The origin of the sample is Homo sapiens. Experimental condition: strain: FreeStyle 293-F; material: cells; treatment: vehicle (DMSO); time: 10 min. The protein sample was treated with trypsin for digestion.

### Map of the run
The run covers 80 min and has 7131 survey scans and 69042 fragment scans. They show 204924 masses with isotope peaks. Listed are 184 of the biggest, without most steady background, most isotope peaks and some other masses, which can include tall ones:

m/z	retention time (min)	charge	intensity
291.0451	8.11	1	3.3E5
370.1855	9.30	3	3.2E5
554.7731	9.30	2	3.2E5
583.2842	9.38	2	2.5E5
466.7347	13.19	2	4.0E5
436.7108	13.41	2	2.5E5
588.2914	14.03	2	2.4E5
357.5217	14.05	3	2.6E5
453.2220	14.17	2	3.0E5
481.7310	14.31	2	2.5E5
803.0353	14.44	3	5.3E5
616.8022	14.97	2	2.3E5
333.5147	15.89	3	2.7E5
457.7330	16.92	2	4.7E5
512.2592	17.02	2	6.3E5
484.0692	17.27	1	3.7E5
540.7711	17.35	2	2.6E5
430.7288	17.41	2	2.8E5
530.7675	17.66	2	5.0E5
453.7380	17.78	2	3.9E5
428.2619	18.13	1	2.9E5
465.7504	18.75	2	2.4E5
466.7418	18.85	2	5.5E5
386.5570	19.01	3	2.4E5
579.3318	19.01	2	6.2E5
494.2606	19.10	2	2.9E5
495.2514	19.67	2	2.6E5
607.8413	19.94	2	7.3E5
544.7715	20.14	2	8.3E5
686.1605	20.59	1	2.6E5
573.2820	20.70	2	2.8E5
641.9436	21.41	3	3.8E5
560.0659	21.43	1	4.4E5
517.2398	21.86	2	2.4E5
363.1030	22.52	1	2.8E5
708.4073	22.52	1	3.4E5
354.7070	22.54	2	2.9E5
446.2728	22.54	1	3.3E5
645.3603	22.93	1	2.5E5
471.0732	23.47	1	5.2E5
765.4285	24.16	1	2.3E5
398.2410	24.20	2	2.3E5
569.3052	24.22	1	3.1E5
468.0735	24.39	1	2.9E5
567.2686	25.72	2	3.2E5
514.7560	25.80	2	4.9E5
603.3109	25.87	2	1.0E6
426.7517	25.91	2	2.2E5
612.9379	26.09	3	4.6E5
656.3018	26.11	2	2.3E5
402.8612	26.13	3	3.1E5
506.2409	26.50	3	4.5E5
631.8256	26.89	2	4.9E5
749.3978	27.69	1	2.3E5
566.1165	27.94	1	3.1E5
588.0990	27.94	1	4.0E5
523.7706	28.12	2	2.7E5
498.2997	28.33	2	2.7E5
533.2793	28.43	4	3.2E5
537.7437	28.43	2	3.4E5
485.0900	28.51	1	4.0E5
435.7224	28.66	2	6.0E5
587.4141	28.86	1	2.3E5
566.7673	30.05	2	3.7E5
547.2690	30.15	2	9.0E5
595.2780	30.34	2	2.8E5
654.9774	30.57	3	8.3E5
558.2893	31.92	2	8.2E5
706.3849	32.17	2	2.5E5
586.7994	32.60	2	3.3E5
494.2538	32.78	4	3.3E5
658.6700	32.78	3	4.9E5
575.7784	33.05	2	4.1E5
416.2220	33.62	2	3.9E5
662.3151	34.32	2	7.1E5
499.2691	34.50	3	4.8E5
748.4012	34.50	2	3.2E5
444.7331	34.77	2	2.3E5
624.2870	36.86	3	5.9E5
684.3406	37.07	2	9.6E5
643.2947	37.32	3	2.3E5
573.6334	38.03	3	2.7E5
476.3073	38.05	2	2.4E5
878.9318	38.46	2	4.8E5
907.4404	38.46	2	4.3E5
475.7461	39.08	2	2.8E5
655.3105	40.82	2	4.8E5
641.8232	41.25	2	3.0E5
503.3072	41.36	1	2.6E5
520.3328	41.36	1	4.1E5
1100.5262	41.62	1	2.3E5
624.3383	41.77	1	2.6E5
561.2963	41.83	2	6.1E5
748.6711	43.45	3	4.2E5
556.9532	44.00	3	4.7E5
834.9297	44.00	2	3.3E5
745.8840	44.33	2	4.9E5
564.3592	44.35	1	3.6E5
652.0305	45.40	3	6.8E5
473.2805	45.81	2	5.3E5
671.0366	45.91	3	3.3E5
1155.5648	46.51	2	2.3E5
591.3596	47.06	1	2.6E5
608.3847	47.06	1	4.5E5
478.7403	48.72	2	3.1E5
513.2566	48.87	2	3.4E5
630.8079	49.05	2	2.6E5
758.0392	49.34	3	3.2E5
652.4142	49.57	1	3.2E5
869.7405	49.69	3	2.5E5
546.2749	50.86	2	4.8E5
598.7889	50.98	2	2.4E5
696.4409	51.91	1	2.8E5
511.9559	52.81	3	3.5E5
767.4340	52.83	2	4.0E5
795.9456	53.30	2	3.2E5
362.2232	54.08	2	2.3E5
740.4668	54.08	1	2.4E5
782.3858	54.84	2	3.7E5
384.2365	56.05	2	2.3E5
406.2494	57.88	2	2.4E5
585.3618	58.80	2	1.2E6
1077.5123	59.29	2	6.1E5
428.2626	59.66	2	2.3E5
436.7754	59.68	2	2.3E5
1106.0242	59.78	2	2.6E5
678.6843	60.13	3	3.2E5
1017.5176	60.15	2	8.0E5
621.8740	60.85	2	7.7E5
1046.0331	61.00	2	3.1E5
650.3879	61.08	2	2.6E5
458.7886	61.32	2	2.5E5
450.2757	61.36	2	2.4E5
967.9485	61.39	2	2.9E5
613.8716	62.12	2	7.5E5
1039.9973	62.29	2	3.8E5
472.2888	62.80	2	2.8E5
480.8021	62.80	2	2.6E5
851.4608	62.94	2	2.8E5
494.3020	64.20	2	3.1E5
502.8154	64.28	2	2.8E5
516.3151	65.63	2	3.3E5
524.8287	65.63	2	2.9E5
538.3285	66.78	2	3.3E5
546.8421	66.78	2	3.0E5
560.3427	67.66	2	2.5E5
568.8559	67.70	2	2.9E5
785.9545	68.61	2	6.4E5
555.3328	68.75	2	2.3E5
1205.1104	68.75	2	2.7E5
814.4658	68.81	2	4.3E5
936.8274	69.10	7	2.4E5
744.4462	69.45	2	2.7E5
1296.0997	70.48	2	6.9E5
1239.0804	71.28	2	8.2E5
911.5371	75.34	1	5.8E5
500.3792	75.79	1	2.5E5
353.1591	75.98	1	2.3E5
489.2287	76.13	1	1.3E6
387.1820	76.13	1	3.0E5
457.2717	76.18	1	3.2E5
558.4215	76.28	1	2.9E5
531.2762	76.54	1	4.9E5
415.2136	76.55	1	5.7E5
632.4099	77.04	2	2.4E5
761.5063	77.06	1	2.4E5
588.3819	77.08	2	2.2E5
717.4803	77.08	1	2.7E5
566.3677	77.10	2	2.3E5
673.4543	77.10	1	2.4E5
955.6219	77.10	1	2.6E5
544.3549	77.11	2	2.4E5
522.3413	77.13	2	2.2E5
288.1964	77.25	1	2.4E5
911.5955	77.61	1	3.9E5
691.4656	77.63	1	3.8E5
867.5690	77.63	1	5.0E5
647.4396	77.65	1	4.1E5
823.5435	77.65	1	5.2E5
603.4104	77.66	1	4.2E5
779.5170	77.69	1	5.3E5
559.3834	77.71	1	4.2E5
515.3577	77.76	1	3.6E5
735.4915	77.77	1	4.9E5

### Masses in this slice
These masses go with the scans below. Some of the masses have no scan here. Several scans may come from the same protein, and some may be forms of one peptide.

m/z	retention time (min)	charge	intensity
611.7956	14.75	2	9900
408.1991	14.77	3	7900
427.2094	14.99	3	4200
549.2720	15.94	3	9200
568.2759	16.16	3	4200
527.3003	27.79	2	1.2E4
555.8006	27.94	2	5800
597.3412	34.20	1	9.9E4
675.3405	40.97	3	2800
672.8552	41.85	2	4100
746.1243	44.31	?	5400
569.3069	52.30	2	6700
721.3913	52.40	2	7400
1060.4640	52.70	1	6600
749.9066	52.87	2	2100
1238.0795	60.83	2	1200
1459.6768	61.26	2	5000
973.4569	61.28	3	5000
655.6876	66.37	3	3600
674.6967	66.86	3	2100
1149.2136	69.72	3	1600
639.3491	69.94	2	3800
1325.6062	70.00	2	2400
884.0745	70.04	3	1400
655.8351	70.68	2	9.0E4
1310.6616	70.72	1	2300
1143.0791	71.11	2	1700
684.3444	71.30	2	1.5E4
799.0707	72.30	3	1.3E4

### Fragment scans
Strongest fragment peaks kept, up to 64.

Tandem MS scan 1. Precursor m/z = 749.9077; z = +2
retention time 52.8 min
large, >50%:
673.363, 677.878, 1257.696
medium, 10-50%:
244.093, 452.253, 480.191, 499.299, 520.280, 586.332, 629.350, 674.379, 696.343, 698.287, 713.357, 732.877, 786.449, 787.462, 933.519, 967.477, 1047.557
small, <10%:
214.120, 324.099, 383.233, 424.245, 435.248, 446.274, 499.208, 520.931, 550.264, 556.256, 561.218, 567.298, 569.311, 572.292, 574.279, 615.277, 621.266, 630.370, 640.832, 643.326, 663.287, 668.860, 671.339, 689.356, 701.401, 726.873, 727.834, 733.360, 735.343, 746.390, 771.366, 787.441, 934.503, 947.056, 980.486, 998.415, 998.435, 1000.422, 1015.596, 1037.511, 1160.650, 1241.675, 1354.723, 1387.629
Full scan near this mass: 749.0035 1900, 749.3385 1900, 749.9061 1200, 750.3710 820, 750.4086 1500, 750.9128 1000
Putative peptide: [+57.0215]-SPPLNFLSSPVQR
Estimated confidence: 0.85
Source protein: Exportin-4 (XPO4, Q9C0E2)
Ions assigned: 214.120 a2; 452.253 b4; 499.299 y4; 569.311 y5-NH3; 586.332 y5; 629.350 y11^2; 673.363 y6; 677.878 y12^2; 696.343 b6-NH3; 713.357 b6; 786.449 y7; 933.519 y8; 1047.557 y9; 1160.650 y10; 1257.696 y11

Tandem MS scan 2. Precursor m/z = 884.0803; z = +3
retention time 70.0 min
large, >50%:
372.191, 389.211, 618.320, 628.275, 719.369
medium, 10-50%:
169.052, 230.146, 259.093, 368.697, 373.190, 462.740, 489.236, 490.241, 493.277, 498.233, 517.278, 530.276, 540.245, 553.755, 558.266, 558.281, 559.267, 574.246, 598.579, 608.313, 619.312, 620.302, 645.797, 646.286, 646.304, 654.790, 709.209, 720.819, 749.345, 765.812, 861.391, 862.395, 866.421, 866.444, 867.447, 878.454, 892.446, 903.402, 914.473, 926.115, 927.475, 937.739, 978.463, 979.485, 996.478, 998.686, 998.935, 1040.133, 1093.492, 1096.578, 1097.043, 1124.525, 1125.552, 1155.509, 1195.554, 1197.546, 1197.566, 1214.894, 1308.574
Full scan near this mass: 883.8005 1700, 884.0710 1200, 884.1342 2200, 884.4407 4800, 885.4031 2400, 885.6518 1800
Putative peptide: [+57.0215]-SLNWSSFVDNTFAEEFTTQNQK
Estimated confidence: 0.65
Source protein: LIM domain and actin-binding protein 1 (LIMA1, Q9UHB6), if the peptide is right
Ions assigned: 230.146 a2; 259.093 EE internal; 372.191 b3; 389.211 y3; 489.236 y8-H2O^2; 517.278 y4; 530.276 a4; 553.755 y9-H2O^2; 558.266 b4; 618.320 y5; 628.275 b5-NH3; 719.369 y6; 861.391 b7-H2O; 862.395 b7-H2O 13C; 866.444 y7; 978.463 b8; 1093.492 b9; 1124.525 y9; 1195.554 y10; 1308.574 b11

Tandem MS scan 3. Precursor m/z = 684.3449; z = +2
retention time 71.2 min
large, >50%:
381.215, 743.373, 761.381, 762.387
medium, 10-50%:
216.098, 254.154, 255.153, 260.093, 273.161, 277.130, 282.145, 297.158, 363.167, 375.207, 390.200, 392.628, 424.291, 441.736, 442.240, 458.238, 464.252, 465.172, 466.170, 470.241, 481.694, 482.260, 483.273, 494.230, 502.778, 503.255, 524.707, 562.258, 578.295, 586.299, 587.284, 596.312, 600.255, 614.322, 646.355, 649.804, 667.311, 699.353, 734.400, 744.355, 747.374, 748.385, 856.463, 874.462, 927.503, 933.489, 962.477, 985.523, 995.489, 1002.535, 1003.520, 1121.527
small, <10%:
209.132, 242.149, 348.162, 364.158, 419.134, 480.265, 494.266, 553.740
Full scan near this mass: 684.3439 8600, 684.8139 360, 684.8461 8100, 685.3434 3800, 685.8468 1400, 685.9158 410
Putative peptide: [+57.0215]-EIVTNFLAGFEA
Estimated confidence: 0.35
Source protein: ATP synthase F(1) complex subunit alpha, mitochondrial (ATP5F1A, P25705), if the peptide is right
Ions assigned: 216.098 TN internal; 282.145 b2-H2O; 348.162 y3-H2O; 363.167 TNF internal; 375.207 NFL internal; 381.215 b3-H2O; 482.260 b4-H2O; 494.230 y5; 596.312 b5-H2O; 614.322 b5; 743.373 b6-H2O; 744.355 b6-NH3; 761.381 b6; 856.463 b7-H2O; 874.462 b7; 927.503 b8-H2O; 985.523 b9-NH3; 1002.535 b9

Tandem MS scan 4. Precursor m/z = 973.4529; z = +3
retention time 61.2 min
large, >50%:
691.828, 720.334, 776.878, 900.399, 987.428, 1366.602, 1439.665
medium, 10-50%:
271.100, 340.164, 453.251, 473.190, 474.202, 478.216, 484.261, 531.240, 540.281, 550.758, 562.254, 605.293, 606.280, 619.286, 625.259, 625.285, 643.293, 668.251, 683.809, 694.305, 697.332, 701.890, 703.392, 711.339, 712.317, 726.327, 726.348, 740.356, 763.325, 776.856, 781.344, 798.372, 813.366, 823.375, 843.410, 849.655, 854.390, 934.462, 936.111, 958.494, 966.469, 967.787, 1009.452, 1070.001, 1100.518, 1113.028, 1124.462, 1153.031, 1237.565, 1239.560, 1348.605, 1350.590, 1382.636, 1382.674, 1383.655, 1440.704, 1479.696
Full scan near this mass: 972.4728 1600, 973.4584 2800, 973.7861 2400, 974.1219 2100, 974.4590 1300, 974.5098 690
Putative peptide: ISENSYSLDDLEIGPGQLSSSTFDSEK
Estimated confidence: 0.99
Source protein: LIM domain and actin-binding protein 1 (LIMA1, Q9UHB6)
Ions assigned: 340.164 GPGQ internal; 473.190 DDLE internal; 478.216 y4; 531.240 b5; 550.758 y10^2; 606.280 y11-NH3^2; 625.285 y5; 643.293 y12^2; 691.828 y13^2; 694.305 b6; 711.339 y14-H2O^2; 720.334 y14^2; 726.327 y6; 763.325 b7-H2O; 776.878 y15^2; 781.344 b7; 813.366 y7; 900.399 y8; 967.787 precursor-NH3^3; 987.428 y9; 1009.452 b9; 1100.518 y10; 1113.028 y21^2; 1124.462 b10; 1237.565 b11; 1348.605 b12-H2O; 1350.590 y25-H2O^2; 1366.602 b12; 1382.636 y13; 1439.665 y14; 1479.696 b13

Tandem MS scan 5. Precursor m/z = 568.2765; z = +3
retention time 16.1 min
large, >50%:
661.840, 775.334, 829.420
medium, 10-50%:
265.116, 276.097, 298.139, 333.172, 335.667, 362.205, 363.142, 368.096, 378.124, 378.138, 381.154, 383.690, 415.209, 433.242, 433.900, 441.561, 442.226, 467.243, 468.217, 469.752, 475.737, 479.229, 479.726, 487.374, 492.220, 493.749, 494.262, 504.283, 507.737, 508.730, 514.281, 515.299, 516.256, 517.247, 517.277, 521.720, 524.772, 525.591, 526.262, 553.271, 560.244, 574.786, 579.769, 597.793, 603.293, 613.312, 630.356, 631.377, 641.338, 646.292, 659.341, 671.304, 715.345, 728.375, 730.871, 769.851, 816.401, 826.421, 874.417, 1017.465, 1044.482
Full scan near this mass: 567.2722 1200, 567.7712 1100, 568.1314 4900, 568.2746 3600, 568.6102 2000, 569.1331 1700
Putative peptide: ADH[+57.0215]PPAEVTSHAASGAK
Estimated confidence: 0.50
Alternative assignments: [+57.0215]-ADHPPAEVTSHAASGAK (0.10); AD[+57.0215]HPPAEVTSHAASGAK (0.10)
Localization is not certain.
Source protein: LIM domain and actin-binding protein 1 (LIMA1, Q9UHB6), if the peptide is right
Ions assigned (best match): 298.139 PAE internal; 362.205 y4; 363.142 b3-H2O; 381.154 b3; 415.209 y9^2; 433.242 y5; 441.561 y14^3; 479.229 b9-H2O^2; 494.262 PPAEV internal; 504.283 y6; 613.312 y13^2; 641.338 y7; 646.292 b6; 661.840 y14^2; 671.304 b13^2; 728.375 y8; 769.851 b16-H2O^2; 775.334 b7; 816.401 y16^2; 829.420 y9; 874.417 b8; 1044.482 b10-H2O

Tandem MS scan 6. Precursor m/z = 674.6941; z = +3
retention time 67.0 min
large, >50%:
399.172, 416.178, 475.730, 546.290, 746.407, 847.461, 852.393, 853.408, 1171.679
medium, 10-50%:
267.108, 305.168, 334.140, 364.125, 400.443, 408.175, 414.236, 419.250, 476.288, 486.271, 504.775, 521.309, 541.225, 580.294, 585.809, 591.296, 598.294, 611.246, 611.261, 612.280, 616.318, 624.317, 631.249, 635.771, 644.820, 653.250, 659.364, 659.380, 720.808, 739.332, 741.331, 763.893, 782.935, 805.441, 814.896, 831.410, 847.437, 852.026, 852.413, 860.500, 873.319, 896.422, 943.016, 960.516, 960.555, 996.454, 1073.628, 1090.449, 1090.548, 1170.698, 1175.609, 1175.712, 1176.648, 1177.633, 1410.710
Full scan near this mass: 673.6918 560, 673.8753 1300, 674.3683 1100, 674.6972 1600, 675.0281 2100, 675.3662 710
Putative peptide: [+57.0215]-IAAEHC[+57.0215]IPLLTSLLEER
Estimated confidence: 0.55
Alternative assignments: IAAEH[+57.0215]C[+57.0215]IPLLTSLLEER (0.10)
Localization is not certain.
Source protein: Exportin-4 (XPO4, Q9C0E2), if the peptide is right
Ions assigned (best match): 416.178 y3-NH3; 546.290 y4; 659.380 y5; 739.332 b6; 746.407 y6; 847.461 y7; 852.413 b7; 960.555 y8; 1073.628 y9; 1170.698 y10; 1175.609 b10

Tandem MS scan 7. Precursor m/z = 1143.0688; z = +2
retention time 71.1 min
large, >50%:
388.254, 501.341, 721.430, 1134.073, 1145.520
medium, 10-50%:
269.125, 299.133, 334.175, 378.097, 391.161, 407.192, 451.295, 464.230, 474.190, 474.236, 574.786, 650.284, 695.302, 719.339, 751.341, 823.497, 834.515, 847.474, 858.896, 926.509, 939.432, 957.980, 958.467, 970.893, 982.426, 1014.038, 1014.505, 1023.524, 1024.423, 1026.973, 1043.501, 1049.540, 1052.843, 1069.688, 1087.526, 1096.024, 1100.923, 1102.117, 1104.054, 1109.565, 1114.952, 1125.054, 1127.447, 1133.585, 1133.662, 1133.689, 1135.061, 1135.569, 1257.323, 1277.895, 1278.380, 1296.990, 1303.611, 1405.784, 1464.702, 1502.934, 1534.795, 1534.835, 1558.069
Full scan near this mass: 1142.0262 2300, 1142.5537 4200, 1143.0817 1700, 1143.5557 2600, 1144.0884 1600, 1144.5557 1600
Putative peptide: STAFGADTEGSQWIIGYLLQK
Estimated confidence: 0.90
Source protein: Exportin-4 (XPO4, Q9C0E2)
Ions assigned: 334.175 IGY internal; 388.254 y3; 391.161 FGAD internal; 407.192 b4; 501.341 y4; 650.284 b7; 721.430 y6; 834.515 y7; 1024.423 b11; 1133.662 y9; 1134.073 precursor-H2O^2; 1405.784 y12; 1534.835 y13

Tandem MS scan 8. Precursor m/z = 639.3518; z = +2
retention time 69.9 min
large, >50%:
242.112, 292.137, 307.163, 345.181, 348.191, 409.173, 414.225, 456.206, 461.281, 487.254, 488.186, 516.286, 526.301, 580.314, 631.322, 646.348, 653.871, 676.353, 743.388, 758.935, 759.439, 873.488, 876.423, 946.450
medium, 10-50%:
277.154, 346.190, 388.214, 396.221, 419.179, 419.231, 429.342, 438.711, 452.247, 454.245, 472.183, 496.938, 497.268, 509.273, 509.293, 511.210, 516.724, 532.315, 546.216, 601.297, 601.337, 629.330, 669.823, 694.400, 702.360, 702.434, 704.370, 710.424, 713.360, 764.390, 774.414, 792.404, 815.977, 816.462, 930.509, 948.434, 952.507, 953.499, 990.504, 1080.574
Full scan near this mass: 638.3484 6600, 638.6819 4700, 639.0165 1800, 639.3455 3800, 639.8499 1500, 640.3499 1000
Putative peptide: YLALANQVLSW
Estimated confidence: 0.99
Source protein: Exportin-4 (XPO4, Q9C0E2)
Ions assigned: 277.154 b2; 348.191 b3; 461.281 b4; 532.315 b5; 629.330 b6-NH3; 646.348 b6; 774.414 b7; 873.488 b8; 930.509 y8

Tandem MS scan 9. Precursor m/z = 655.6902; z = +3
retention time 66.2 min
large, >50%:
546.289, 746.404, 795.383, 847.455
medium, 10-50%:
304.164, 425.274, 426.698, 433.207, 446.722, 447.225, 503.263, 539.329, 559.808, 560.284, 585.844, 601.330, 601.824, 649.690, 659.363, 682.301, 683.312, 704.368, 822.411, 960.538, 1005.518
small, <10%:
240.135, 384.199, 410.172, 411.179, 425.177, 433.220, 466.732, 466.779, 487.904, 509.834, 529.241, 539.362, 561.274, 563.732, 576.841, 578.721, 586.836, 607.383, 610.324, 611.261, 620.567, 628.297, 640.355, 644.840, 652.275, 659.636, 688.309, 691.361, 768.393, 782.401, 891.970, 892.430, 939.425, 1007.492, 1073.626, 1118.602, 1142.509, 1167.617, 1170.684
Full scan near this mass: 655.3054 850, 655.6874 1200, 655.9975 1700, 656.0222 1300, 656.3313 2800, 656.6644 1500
Putative peptide: IAAEHC[+57.0215]IPLLTSLLEER
Estimated confidence: 0.99
Source protein: Exportin-4 (XPO4, Q9C0E2)
Ions assigned: 304.164 y2; 411.179 HC[+57.0215]I internal; 425.274 PLLT internal; 433.207 y3; 446.722 b8^2; 503.263 b9^2; 546.289 y4; 559.808 b10^2; 576.841 y10-H2O^2; 585.844 y10^2; 601.330 b11-H2O^2; 610.324 b11^2; 644.840 b12-H2O^2; 649.690 precursor-H2O^3; 659.363 y5; 682.301 b6; 746.404 y6; 782.401 y13-NH3^2; 795.383 b7; 847.455 y7; 892.430 b8; 960.538 y8; 1005.518 b9; 1073.626 y9; 1118.602 b10; 1170.684 y10

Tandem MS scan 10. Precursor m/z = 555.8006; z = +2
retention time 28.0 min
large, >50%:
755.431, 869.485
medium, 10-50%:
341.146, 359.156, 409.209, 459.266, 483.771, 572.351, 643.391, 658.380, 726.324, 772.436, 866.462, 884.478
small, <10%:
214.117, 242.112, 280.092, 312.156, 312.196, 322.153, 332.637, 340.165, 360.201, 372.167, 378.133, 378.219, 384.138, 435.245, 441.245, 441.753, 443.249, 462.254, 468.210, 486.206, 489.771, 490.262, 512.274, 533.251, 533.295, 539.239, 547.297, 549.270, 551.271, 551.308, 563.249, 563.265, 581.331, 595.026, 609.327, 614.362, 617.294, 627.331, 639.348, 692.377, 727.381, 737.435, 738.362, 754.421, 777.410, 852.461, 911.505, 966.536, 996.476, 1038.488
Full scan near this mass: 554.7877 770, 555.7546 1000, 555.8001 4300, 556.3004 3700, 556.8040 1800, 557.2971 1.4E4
Putative peptide: [+57.0215]-SPPEALVQGR
Estimated confidence: 0.85
Source protein: LIM domain and actin-binding protein 1 (LIMA1, Q9UHB6)
Ions assigned: 214.117 a2; 242.112 b2; 360.201 y3; 435.245 y8^2; 459.266 y4; 468.210 b4; 483.771 y9^2; 539.239 b5; 572.351 y5; 643.391 y6; 754.421 y7-H2O; 772.436 y7; 852.461 y8-NH3; 869.485 y8; 966.536 y9

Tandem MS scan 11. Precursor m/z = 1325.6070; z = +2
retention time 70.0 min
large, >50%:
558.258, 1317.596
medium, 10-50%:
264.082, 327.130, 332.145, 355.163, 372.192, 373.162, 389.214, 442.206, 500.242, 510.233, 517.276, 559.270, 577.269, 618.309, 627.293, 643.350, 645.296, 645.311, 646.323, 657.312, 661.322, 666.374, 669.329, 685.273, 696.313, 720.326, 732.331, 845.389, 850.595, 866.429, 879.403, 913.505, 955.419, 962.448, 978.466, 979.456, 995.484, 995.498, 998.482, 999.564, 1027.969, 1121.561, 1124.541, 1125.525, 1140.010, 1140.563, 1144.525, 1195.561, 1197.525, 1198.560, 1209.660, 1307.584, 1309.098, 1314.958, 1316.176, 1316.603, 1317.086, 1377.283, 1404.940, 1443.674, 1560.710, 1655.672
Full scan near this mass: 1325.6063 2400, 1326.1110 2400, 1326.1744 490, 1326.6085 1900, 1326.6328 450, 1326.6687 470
Putative peptide: [+57.0215]-SLNWSSFVDNTFAEEFTTQNQK
Estimated confidence: 0.75
Source protein: LIM domain and actin-binding protein 1 (LIMA1, Q9UHB6), if the peptide is right
Ions assigned: 355.163 b3-NH3; 372.192 b3; 389.214 y3; 500.242 y4-NH3; 517.276 y4; 558.258 b4; 618.309 y5; 627.293 b5-H2O; 645.296 b5; 732.331 b6; 866.429 y7; 879.403 b7; 978.466 b8; 995.484 y8; 1124.541 y9; 1140.010 y19^2; 1195.561 y10; 1316.603 precursor-H2O^2; 1317.086 precursor-NH3^2; 1443.674 y12

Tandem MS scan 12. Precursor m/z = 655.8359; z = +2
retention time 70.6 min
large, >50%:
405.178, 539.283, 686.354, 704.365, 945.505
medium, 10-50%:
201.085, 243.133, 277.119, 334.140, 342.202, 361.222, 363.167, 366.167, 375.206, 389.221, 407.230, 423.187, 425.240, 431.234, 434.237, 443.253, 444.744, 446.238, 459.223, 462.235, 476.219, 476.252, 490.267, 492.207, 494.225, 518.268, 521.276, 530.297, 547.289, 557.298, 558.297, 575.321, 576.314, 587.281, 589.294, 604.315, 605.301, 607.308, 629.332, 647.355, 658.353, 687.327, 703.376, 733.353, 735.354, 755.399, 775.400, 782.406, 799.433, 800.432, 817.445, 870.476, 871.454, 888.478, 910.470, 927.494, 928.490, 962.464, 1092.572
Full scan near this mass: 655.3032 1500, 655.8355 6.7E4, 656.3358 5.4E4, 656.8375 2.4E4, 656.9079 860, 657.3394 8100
Putative peptide: EIVTNFLAGFEA
Estimated confidence: 0.99
Source protein: ATP synthase F(1) complex subunit alpha, mitochondrial (ATP5F1A, P25705)
Ions assigned: 201.085 y2-H2O; 243.133 b2; 277.119 FE internal; 334.140 GFE internal; 342.202 b3; 363.167 TNF internal; 366.167 y3; 389.221 FLAG internal; 405.178 y4-H2O; 423.187 y4; 425.240 b4-H2O; 443.253 b4; 446.238 NFLA internal; 462.235 VTNF internal; 476.219 y5-H2O; 476.252 TNFL internal; 494.225 y5; 539.283 b5-H2O; 557.298 b5; 589.294 y6-H2O; 607.308 y6; 686.354 b6-H2O; 687.327 b6-NH3; 704.365 b6; 799.433 b7-H2O; 817.445 b7; 870.476 b8-H2O; 871.454 b8-NH3; 888.478 b8; 927.494 b9-H2O; 945.505 b9; 1092.572 b10

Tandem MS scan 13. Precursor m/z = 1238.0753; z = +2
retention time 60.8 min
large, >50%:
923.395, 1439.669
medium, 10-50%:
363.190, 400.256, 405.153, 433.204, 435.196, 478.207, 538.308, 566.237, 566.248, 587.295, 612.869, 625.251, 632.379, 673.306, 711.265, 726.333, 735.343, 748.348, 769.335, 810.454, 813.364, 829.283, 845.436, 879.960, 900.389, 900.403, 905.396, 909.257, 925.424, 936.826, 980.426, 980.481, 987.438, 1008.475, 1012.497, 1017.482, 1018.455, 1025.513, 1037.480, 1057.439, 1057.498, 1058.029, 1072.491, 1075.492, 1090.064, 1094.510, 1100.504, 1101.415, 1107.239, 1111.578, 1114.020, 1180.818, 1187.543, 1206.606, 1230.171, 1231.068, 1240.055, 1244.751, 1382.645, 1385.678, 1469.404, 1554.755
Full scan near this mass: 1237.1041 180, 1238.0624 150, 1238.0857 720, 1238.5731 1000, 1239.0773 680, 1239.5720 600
Against scan 4, this peptide measures about 443.20 Da lighter. Shared peaks include that scan's y4, y6, y7, y8, y9, y10, y13 and y14. Shifted by that mass: scan 4's b9 to 566.248 (b5 here), b12 to 923.395 (b8 here).
Putative peptide: SYSLDDLEIGPGQLSSSTFDSEK
Estimated confidence: 0.99
Source protein: LIM domain and actin-binding protein 1 (LIMA1, Q9UHB6)
Ions assigned: 363.190 y3; 433.204 b4-H2O; 478.207 y4; 566.248 b5; 726.333 y6; 813.364 y7; 900.389 y8; 905.396 b8-H2O; 923.395 b8; 987.438 y9; 1018.455 b9-H2O; 1075.492 b10-H2O; 1100.504 y10; 1382.645 y13; 1439.669 y14

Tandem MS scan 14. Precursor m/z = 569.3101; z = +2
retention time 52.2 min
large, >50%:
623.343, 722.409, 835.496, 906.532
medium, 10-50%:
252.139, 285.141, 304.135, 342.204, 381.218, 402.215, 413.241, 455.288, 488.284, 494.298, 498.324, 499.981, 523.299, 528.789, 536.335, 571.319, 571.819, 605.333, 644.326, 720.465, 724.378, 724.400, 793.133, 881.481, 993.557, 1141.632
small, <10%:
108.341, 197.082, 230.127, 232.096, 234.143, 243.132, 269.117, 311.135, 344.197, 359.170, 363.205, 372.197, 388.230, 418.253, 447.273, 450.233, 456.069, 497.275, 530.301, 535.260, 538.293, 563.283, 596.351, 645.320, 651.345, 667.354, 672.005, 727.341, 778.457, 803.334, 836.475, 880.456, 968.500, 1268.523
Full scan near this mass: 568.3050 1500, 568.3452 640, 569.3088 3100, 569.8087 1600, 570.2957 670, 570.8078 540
Putative peptide: [+57.0215]-SSAIVEIFSK
Estimated confidence: 0.80
Source protein: LIM domain and actin-binding protein 1 (LIMA1, Q9UHB6), if the peptide is right
Ions assigned: 232.096 b2; 234.143 y2; 342.204 IVE internal; 363.205 y3-H2O; 381.218 y3; 413.241 AIVE internal; 418.253 y7^2; 455.288 IVEI internal; 488.284 y9-H2O^2; 494.298 y4; 497.275 y9^2; 605.333 y5-H2O; 623.343 y5; 644.326 b6; 722.409 y6; 835.496 y7; 906.532 y8; 993.557 y9

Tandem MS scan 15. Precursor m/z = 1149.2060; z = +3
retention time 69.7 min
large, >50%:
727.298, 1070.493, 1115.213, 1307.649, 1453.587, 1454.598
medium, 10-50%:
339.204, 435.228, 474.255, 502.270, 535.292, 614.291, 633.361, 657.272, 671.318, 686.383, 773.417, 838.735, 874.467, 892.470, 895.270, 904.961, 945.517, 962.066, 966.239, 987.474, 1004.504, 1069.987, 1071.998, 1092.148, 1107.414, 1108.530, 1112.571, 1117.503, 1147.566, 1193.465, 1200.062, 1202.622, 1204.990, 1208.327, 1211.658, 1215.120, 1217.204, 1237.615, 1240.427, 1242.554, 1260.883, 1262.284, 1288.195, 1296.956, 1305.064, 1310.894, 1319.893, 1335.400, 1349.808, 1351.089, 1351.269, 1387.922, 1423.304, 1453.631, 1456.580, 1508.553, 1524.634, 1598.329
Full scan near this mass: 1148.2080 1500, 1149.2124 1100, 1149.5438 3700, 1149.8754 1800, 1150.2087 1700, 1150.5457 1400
Putative peptide: [+57.0215]-YTIVVSATASDAAPLQYLAPYSGC[+57.0215]SMGEYFR
Estimated confidence: 0.35
Source protein: ATP synthase F(1) complex subunit alpha, mitochondrial (ATP5F1A, P25705), if the peptide is right
Ions assigned: 339.204 PLQ internal; 435.228 b3; 502.270 PLQY internal; 614.291 y4; 633.361 b5; 671.318 y5; 727.298 y12^2; 773.417 b7-H2O; 874.467 b8-H2O; 892.470 b8; 945.517 b9-H2O; 1069.987 y18^2; 1070.493 y18^2 13C; 1147.566 b11-H2O; 1193.465 y10; 1307.649 b13; 1453.587 y12; 1454.598 y12 13C; 1524.634 y13

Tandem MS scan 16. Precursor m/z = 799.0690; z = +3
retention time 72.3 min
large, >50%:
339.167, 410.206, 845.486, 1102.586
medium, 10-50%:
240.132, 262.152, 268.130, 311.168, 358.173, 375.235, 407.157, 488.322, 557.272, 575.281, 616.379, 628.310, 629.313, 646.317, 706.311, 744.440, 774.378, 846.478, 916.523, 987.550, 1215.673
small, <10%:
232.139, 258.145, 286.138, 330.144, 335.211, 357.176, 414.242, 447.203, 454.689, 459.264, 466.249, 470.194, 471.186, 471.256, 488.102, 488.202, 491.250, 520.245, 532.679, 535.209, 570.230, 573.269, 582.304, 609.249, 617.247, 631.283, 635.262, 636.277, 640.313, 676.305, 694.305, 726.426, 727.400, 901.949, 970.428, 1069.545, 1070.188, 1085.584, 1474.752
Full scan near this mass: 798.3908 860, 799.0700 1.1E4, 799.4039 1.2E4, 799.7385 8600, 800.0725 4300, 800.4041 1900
Putative peptide: [+57.0215]-EVAAFAQFGSDLDAATQQLLSR
Estimated confidence: 0.35
Alternative assignments: E[+57.0215]VAAFAQFGSDLDAATQQLLSR (0.25)
Localization is not certain.
Source protein: ATP synthase F(1) complex subunit alpha, mitochondrial (ATP5F1A, P25705), if the peptide is right
Ions assigned (best match): 258.145 a2; 262.152 y2; 268.130 b2-H2O; 286.138 b2; 339.167 b3-H2O; 357.176 b3; 358.173 TQQ internal; 375.235 y3; 407.157 FGSD internal; 410.206 b4-H2O; 414.242 y7-H2O^2; 471.256 TQQL internal; 488.322 y4; 557.272 b5-H2O; 575.281 b5; 616.379 y5; 628.310 b6-H2O; 646.317 b6; 726.426 y6-H2O; 727.400 y6-NH3; 744.440 y6; 774.378 b7; 845.486 y7; 901.949 y17-H2O^2; 916.523 y8; 987.550 y9; 1102.586 y10; 1215.673 y11; 1474.752 y14

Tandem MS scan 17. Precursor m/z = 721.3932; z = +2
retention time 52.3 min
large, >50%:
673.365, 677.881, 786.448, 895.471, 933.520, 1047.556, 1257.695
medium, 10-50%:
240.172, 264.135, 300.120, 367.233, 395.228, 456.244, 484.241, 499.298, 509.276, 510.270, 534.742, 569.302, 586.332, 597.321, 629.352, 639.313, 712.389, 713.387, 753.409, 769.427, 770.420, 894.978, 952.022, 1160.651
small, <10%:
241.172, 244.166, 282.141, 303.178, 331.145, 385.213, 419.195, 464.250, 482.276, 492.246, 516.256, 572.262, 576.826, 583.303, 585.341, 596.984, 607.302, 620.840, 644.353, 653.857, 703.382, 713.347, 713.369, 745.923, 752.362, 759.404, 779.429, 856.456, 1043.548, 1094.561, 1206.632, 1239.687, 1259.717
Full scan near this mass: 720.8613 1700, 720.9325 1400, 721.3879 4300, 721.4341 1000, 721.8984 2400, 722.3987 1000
Relative to scan 1, the neutral mass is about 57.03 Da lighter. Shared peaks include that scan's y6, y7, y8, y9, y10, y11, y11^2 and y12^2. Shifted by that mass: scan 1's b4 to 395.228.
Putative peptide: SPPLNFLSSPVQR
Estimated confidence: 0.99
Source protein: Exportin-4 (XPO4, Q9C0E2)
Ions assigned: 264.135 b3-H2O; 282.141 b3; 303.178 y2; 367.233 a4; 385.213 y3-NH3; 395.228 b4; 482.276 y4-NH3; 492.246 b5-NH3; 499.298 y4; 509.276 b5; 569.302 y5-NH3; 585.341 PLNFL internal; 586.332 y5; 620.840 y11-NH3^2; 629.352 y11^2; 639.313 b6-NH3; 673.365 y6; 677.881 y12^2; 712.389 precursor-H2O^2; 769.427 b7; 786.448 y7; 856.456 b8; 933.520 y8; 1047.556 y9; 1160.651 y10; 1239.687 y11-H2O; 1257.695 y11

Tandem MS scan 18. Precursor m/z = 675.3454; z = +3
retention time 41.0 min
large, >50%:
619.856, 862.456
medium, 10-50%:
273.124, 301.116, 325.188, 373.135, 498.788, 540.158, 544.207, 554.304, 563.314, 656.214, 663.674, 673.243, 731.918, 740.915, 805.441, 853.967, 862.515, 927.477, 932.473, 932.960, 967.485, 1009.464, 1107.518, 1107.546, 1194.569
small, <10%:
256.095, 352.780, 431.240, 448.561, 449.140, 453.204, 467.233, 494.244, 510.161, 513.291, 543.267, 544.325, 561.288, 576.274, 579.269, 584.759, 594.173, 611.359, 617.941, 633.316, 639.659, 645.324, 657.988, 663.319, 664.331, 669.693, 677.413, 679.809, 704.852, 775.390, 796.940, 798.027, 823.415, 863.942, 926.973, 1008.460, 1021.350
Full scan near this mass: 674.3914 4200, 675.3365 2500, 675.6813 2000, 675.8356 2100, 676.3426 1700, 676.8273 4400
Putative peptide: [+57.0215]-NENEEILERPAQLANAR
Estimated confidence: 0.80
Source protein: LIM domain and actin-binding protein 1 (LIMA1, Q9UHB6), if the peptide is right
Ions assigned: 273.124 a2; 301.116 b2; 373.135 ENE internal; 431.240 y4; 498.788 y9^2; 544.207 b4; 544.325 y5; 554.304 y10-H2O^2; 563.314 y10^2; 619.856 y11^2; 656.214 b5-NH3; 673.243 b5; 731.918 y13-H2O^2; 740.915 y13^2; 796.940 y14-NH3^2; 805.441 y14^2; 862.456 y15^2; 926.973 y16^2; 927.477 y16^2 13C

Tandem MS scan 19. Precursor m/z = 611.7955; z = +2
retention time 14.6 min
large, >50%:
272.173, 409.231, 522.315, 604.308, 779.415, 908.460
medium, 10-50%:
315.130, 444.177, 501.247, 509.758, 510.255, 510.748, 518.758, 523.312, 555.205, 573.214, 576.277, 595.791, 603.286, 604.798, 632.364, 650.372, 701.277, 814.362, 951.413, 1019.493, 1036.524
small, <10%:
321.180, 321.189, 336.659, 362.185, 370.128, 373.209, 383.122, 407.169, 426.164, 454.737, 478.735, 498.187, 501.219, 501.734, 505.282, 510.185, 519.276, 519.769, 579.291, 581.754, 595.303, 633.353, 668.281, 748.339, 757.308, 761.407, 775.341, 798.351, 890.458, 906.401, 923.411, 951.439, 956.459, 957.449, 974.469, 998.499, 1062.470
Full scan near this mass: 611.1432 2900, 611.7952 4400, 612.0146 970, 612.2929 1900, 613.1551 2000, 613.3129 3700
Putative peptide: ADQEEQIHPR
Estimated confidence: 0.99
Source protein: LIM domain and actin-binding protein 1 (LIMA1, Q9UHB6)
Ions assigned: 272.173 y2; 315.130 b3; 409.231 y3; 426.164 b4-H2O; 444.177 b4; 454.737 y7^2; 505.282 y4-NH3; 509.758 y8-H2O^2; 510.255 y8-NH3^2; 518.758 y8^2; 522.315 y4; 555.205 b5-H2O; 573.214 b5; 576.277 y9^2; 603.286 precursor-NH3^2; 633.353 y5-NH3; 650.372 y5; 701.277 b6; 761.407 y6-H2O; 779.415 y6; 814.362 b7; 890.458 y7-H2O; 908.460 y7; 951.413 b8; 1019.493 y8-NH3; 1036.524 y8

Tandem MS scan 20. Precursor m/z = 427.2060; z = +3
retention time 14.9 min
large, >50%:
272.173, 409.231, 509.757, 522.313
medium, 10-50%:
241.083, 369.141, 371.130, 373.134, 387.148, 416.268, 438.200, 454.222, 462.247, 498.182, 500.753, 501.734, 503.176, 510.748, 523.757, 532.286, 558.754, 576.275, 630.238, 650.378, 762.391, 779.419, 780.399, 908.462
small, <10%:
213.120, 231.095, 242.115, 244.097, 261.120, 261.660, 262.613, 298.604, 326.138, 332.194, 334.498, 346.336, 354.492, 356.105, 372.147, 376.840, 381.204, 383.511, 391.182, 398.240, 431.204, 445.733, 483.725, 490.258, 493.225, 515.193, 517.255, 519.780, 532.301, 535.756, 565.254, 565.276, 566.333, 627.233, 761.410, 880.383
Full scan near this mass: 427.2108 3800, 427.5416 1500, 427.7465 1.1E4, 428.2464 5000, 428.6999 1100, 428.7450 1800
Against scan 19, the neutral mass is about 57.02 Da heavier. The peaks in common include scan 19's y2, y3, y4, y5, y6, y7 and y9^2. Shifted by that mass: that scan's b3 to 372.147, b5 to 630.238.
Putative peptide: [+57.0215]-ADQEEQIHPR
Estimated confidence: 0.85
Source protein: LIM domain and actin-binding protein 1 (LIMA1, Q9UHB6)
Ions assigned: 244.097 b2; 261.660 y4^2; 272.173 y2; 372.147 b3; 373.134 DQE internal; 381.204 y6-H2O^2; 409.231 y3; 445.733 y7-H2O^2; 509.757 y8-H2O^2; 522.313 y4; 576.275 y9^2; 630.238 b5; 650.378 y5; 761.410 y6-H2O; 762.391 y6-NH3; 779.419 y6; 908.462 y7

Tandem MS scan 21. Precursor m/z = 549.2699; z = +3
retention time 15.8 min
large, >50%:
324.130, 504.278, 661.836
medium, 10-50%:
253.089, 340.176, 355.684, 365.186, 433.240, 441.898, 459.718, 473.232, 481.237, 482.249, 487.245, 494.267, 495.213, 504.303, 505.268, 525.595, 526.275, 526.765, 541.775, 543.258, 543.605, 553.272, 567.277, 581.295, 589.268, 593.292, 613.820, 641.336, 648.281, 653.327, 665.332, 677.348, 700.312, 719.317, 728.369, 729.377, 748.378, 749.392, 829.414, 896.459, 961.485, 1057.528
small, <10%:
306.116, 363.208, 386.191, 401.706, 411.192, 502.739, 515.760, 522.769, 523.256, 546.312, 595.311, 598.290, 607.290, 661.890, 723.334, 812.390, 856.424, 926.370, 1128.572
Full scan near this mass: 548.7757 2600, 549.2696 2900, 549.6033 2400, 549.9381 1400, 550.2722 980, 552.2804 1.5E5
Putative peptide: ADHPPAEVTSHAASGAK
Estimated confidence: 0.99
Source protein: LIM domain and actin-binding protein 1 (LIMA1, Q9UHB6)
Ions assigned: 306.116 b3-H2O; 324.130 b3; 355.684 y8-H2O^2; 433.240 y5; 459.718 b9^2; 487.245 y6-NH3; 504.278 y6; 589.268 b6; 595.311 PPAEVT internal; 607.290 b12^2; 641.336 y7; 653.327 y14-NH3^2; 661.836 y14^2; 700.312 b7-H2O; 728.369 y8; 812.390 y9-NH3; 829.414 y9; 1057.528 y11; 1128.572 y12

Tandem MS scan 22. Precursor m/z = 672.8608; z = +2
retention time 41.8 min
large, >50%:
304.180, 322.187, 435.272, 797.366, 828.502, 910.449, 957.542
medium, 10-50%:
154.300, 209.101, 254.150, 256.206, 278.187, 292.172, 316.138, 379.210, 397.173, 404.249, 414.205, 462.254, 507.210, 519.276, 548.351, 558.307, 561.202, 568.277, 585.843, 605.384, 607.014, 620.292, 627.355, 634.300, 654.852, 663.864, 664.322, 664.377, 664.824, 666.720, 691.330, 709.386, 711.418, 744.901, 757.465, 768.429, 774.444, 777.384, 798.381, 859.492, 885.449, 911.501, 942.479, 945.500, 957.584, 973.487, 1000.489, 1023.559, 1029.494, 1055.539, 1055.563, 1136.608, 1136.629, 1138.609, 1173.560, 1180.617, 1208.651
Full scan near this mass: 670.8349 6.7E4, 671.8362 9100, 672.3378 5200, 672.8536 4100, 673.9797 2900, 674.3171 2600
Putative peptide: HALIIYDD[+57.0215]LSK
Estimated confidence: 0.15
Alternative assignments: HALIIYD[+57.0215]DLSK (0.15); HALIIYDDLSK[+57.0215] (0.10)
Localization is not certain.
Source protein: ATP synthase F(1) complex subunit alpha, mitochondrial (ATP5F1A, P25705), if the peptide is right
Ions assigned (best match): 209.101 b2; 304.180 b3-H2O; 322.187 b3; 435.272 b4; 519.276 y4; 548.351 b5; 634.300 y5; 663.864 precursor-H2O^2; 711.418 b6; 797.366 y6; 910.449 y7; 1136.629 y9

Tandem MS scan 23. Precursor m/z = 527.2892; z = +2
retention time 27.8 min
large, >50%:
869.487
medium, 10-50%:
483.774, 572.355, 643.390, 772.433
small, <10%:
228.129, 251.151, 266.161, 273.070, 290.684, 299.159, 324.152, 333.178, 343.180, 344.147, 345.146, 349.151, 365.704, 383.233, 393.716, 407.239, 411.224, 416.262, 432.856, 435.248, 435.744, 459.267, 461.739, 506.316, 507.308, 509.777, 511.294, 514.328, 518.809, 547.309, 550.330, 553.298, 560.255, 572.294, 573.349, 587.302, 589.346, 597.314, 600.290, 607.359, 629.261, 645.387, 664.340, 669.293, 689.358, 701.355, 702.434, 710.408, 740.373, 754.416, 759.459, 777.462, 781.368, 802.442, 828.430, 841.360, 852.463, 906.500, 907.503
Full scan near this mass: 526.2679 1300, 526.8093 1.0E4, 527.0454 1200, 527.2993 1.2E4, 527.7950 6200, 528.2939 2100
Relative to scan 10, the neutral mass is about 57.02 Da lighter. Recurring here: scan 10's y4, y5, y6, y7, y8, y8^2 and y9^2.
Putative peptide: SPPEALVQGR
Estimated confidence: 0.99
Source protein: LIM domain and actin-binding protein 1 (LIMA1, Q9UHB6)
Ions assigned: 411.224 PEAL internal; 435.248 y8^2; 459.267 y4; 483.774 y9^2; 572.355 y5; 643.390 y6; 754.416 y7-H2O; 772.433 y7; 852.463 y8-NH3; 869.487 y8

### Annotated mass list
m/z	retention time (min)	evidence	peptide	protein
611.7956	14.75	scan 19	ADQEEQIHPR	LIMA1
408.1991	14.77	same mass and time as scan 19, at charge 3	ADQEEQIHPR	LIMA1
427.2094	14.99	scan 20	[+57.0215]-ADQEEQIHPR	LIMA1
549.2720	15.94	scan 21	ADHPPAEVTSHAASGAK	LIMA1
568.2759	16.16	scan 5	ADH[+57.0215]PPAEVTSHAASGAK (uncertain)	LIMA1, if the peptide is right
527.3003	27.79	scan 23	SPPEALVQGR	LIMA1
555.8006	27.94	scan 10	[+57.0215]-SPPEALVQGR	LIMA1
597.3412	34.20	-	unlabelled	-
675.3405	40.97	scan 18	[+57.0215]-NENEEILERPAQLANAR (uncertain)	LIMA1, if the peptide is right
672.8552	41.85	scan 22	HALIIYDD[+57.0215]LSK (only a guess)	ATP5F1A, if the peptide is right
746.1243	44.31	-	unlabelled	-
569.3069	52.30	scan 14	[+57.0215]-SSAIVEIFSK (uncertain)	LIMA1, if the peptide is right
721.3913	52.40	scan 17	SPPLNFLSSPVQR	XPO4
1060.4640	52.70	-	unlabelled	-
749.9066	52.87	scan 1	[+57.0215]-SPPLNFLSSPVQR	XPO4
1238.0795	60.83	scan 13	SYSLDDLEIGPGQLSSSTFDSEK	LIMA1
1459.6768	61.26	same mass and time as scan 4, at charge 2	ISENSYSLDDLEIGPGQLSSSTFDSEK	LIMA1
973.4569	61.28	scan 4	ISENSYSLDDLEIGPGQLSSSTFDSEK	LIMA1
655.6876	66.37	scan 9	IAAEHC[+57.0215]IPLLTSLLEER	XPO4
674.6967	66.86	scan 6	[+57.0215]-IAAEHC[+57.0215]IPLLTSLLEER (uncertain)	XPO4, if the peptide is right
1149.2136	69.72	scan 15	[+57.0215]-YTIVVSATASDAAPLQYLAPYSGC[+57.0215]SMGEYFR (only a guess)	ATP5F1A, if the peptide is right
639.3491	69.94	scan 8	YLALANQVLSW	XPO4
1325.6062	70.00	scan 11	[+57.0215]-SLNWSSFVDNTFAEEFTTQNQK (uncertain)	LIMA1, if the peptide is right
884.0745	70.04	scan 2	[+57.0215]-SLNWSSFVDNTFAEEFTTQNQK (uncertain)	LIMA1, if the peptide is right
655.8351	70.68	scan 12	EIVTNFLAGFEA	ATP5F1A
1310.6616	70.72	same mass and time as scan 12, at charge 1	EIVTNFLAGFEA	ATP5F1A
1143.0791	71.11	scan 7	STAFGADTEGSQWIIGYLLQK	XPO4
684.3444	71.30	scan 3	[+57.0215]-EIVTNFLAGFEA (only a guess)	ATP5F1A, if the peptide is right
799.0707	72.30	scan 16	[+57.0215]-EVAAFAQFGSDLDAATQQLLSR (only a guess)	ATP5F1A, if the peptide is right

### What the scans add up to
- Scans 1, 7, 8, 9 and 17: 4 peptides of Exportin-4 (XPO4, Q9C0E2). These scans cover residues 226-236, 487-503, 665-685 and 737-749 of its 1151 residues. Scan 6 may belong here too.
- Scans 4, 10, 13, 19, 20, 21 and 23: 5 peptides of LIM domain and actin-binding protein 1 (LIMA1, Q9UHB6). These scans cover residues 101-127, 132-141 and 224-250 of its 759 residues. Scans 2, 5, 11, 14 and 18 may belong here too.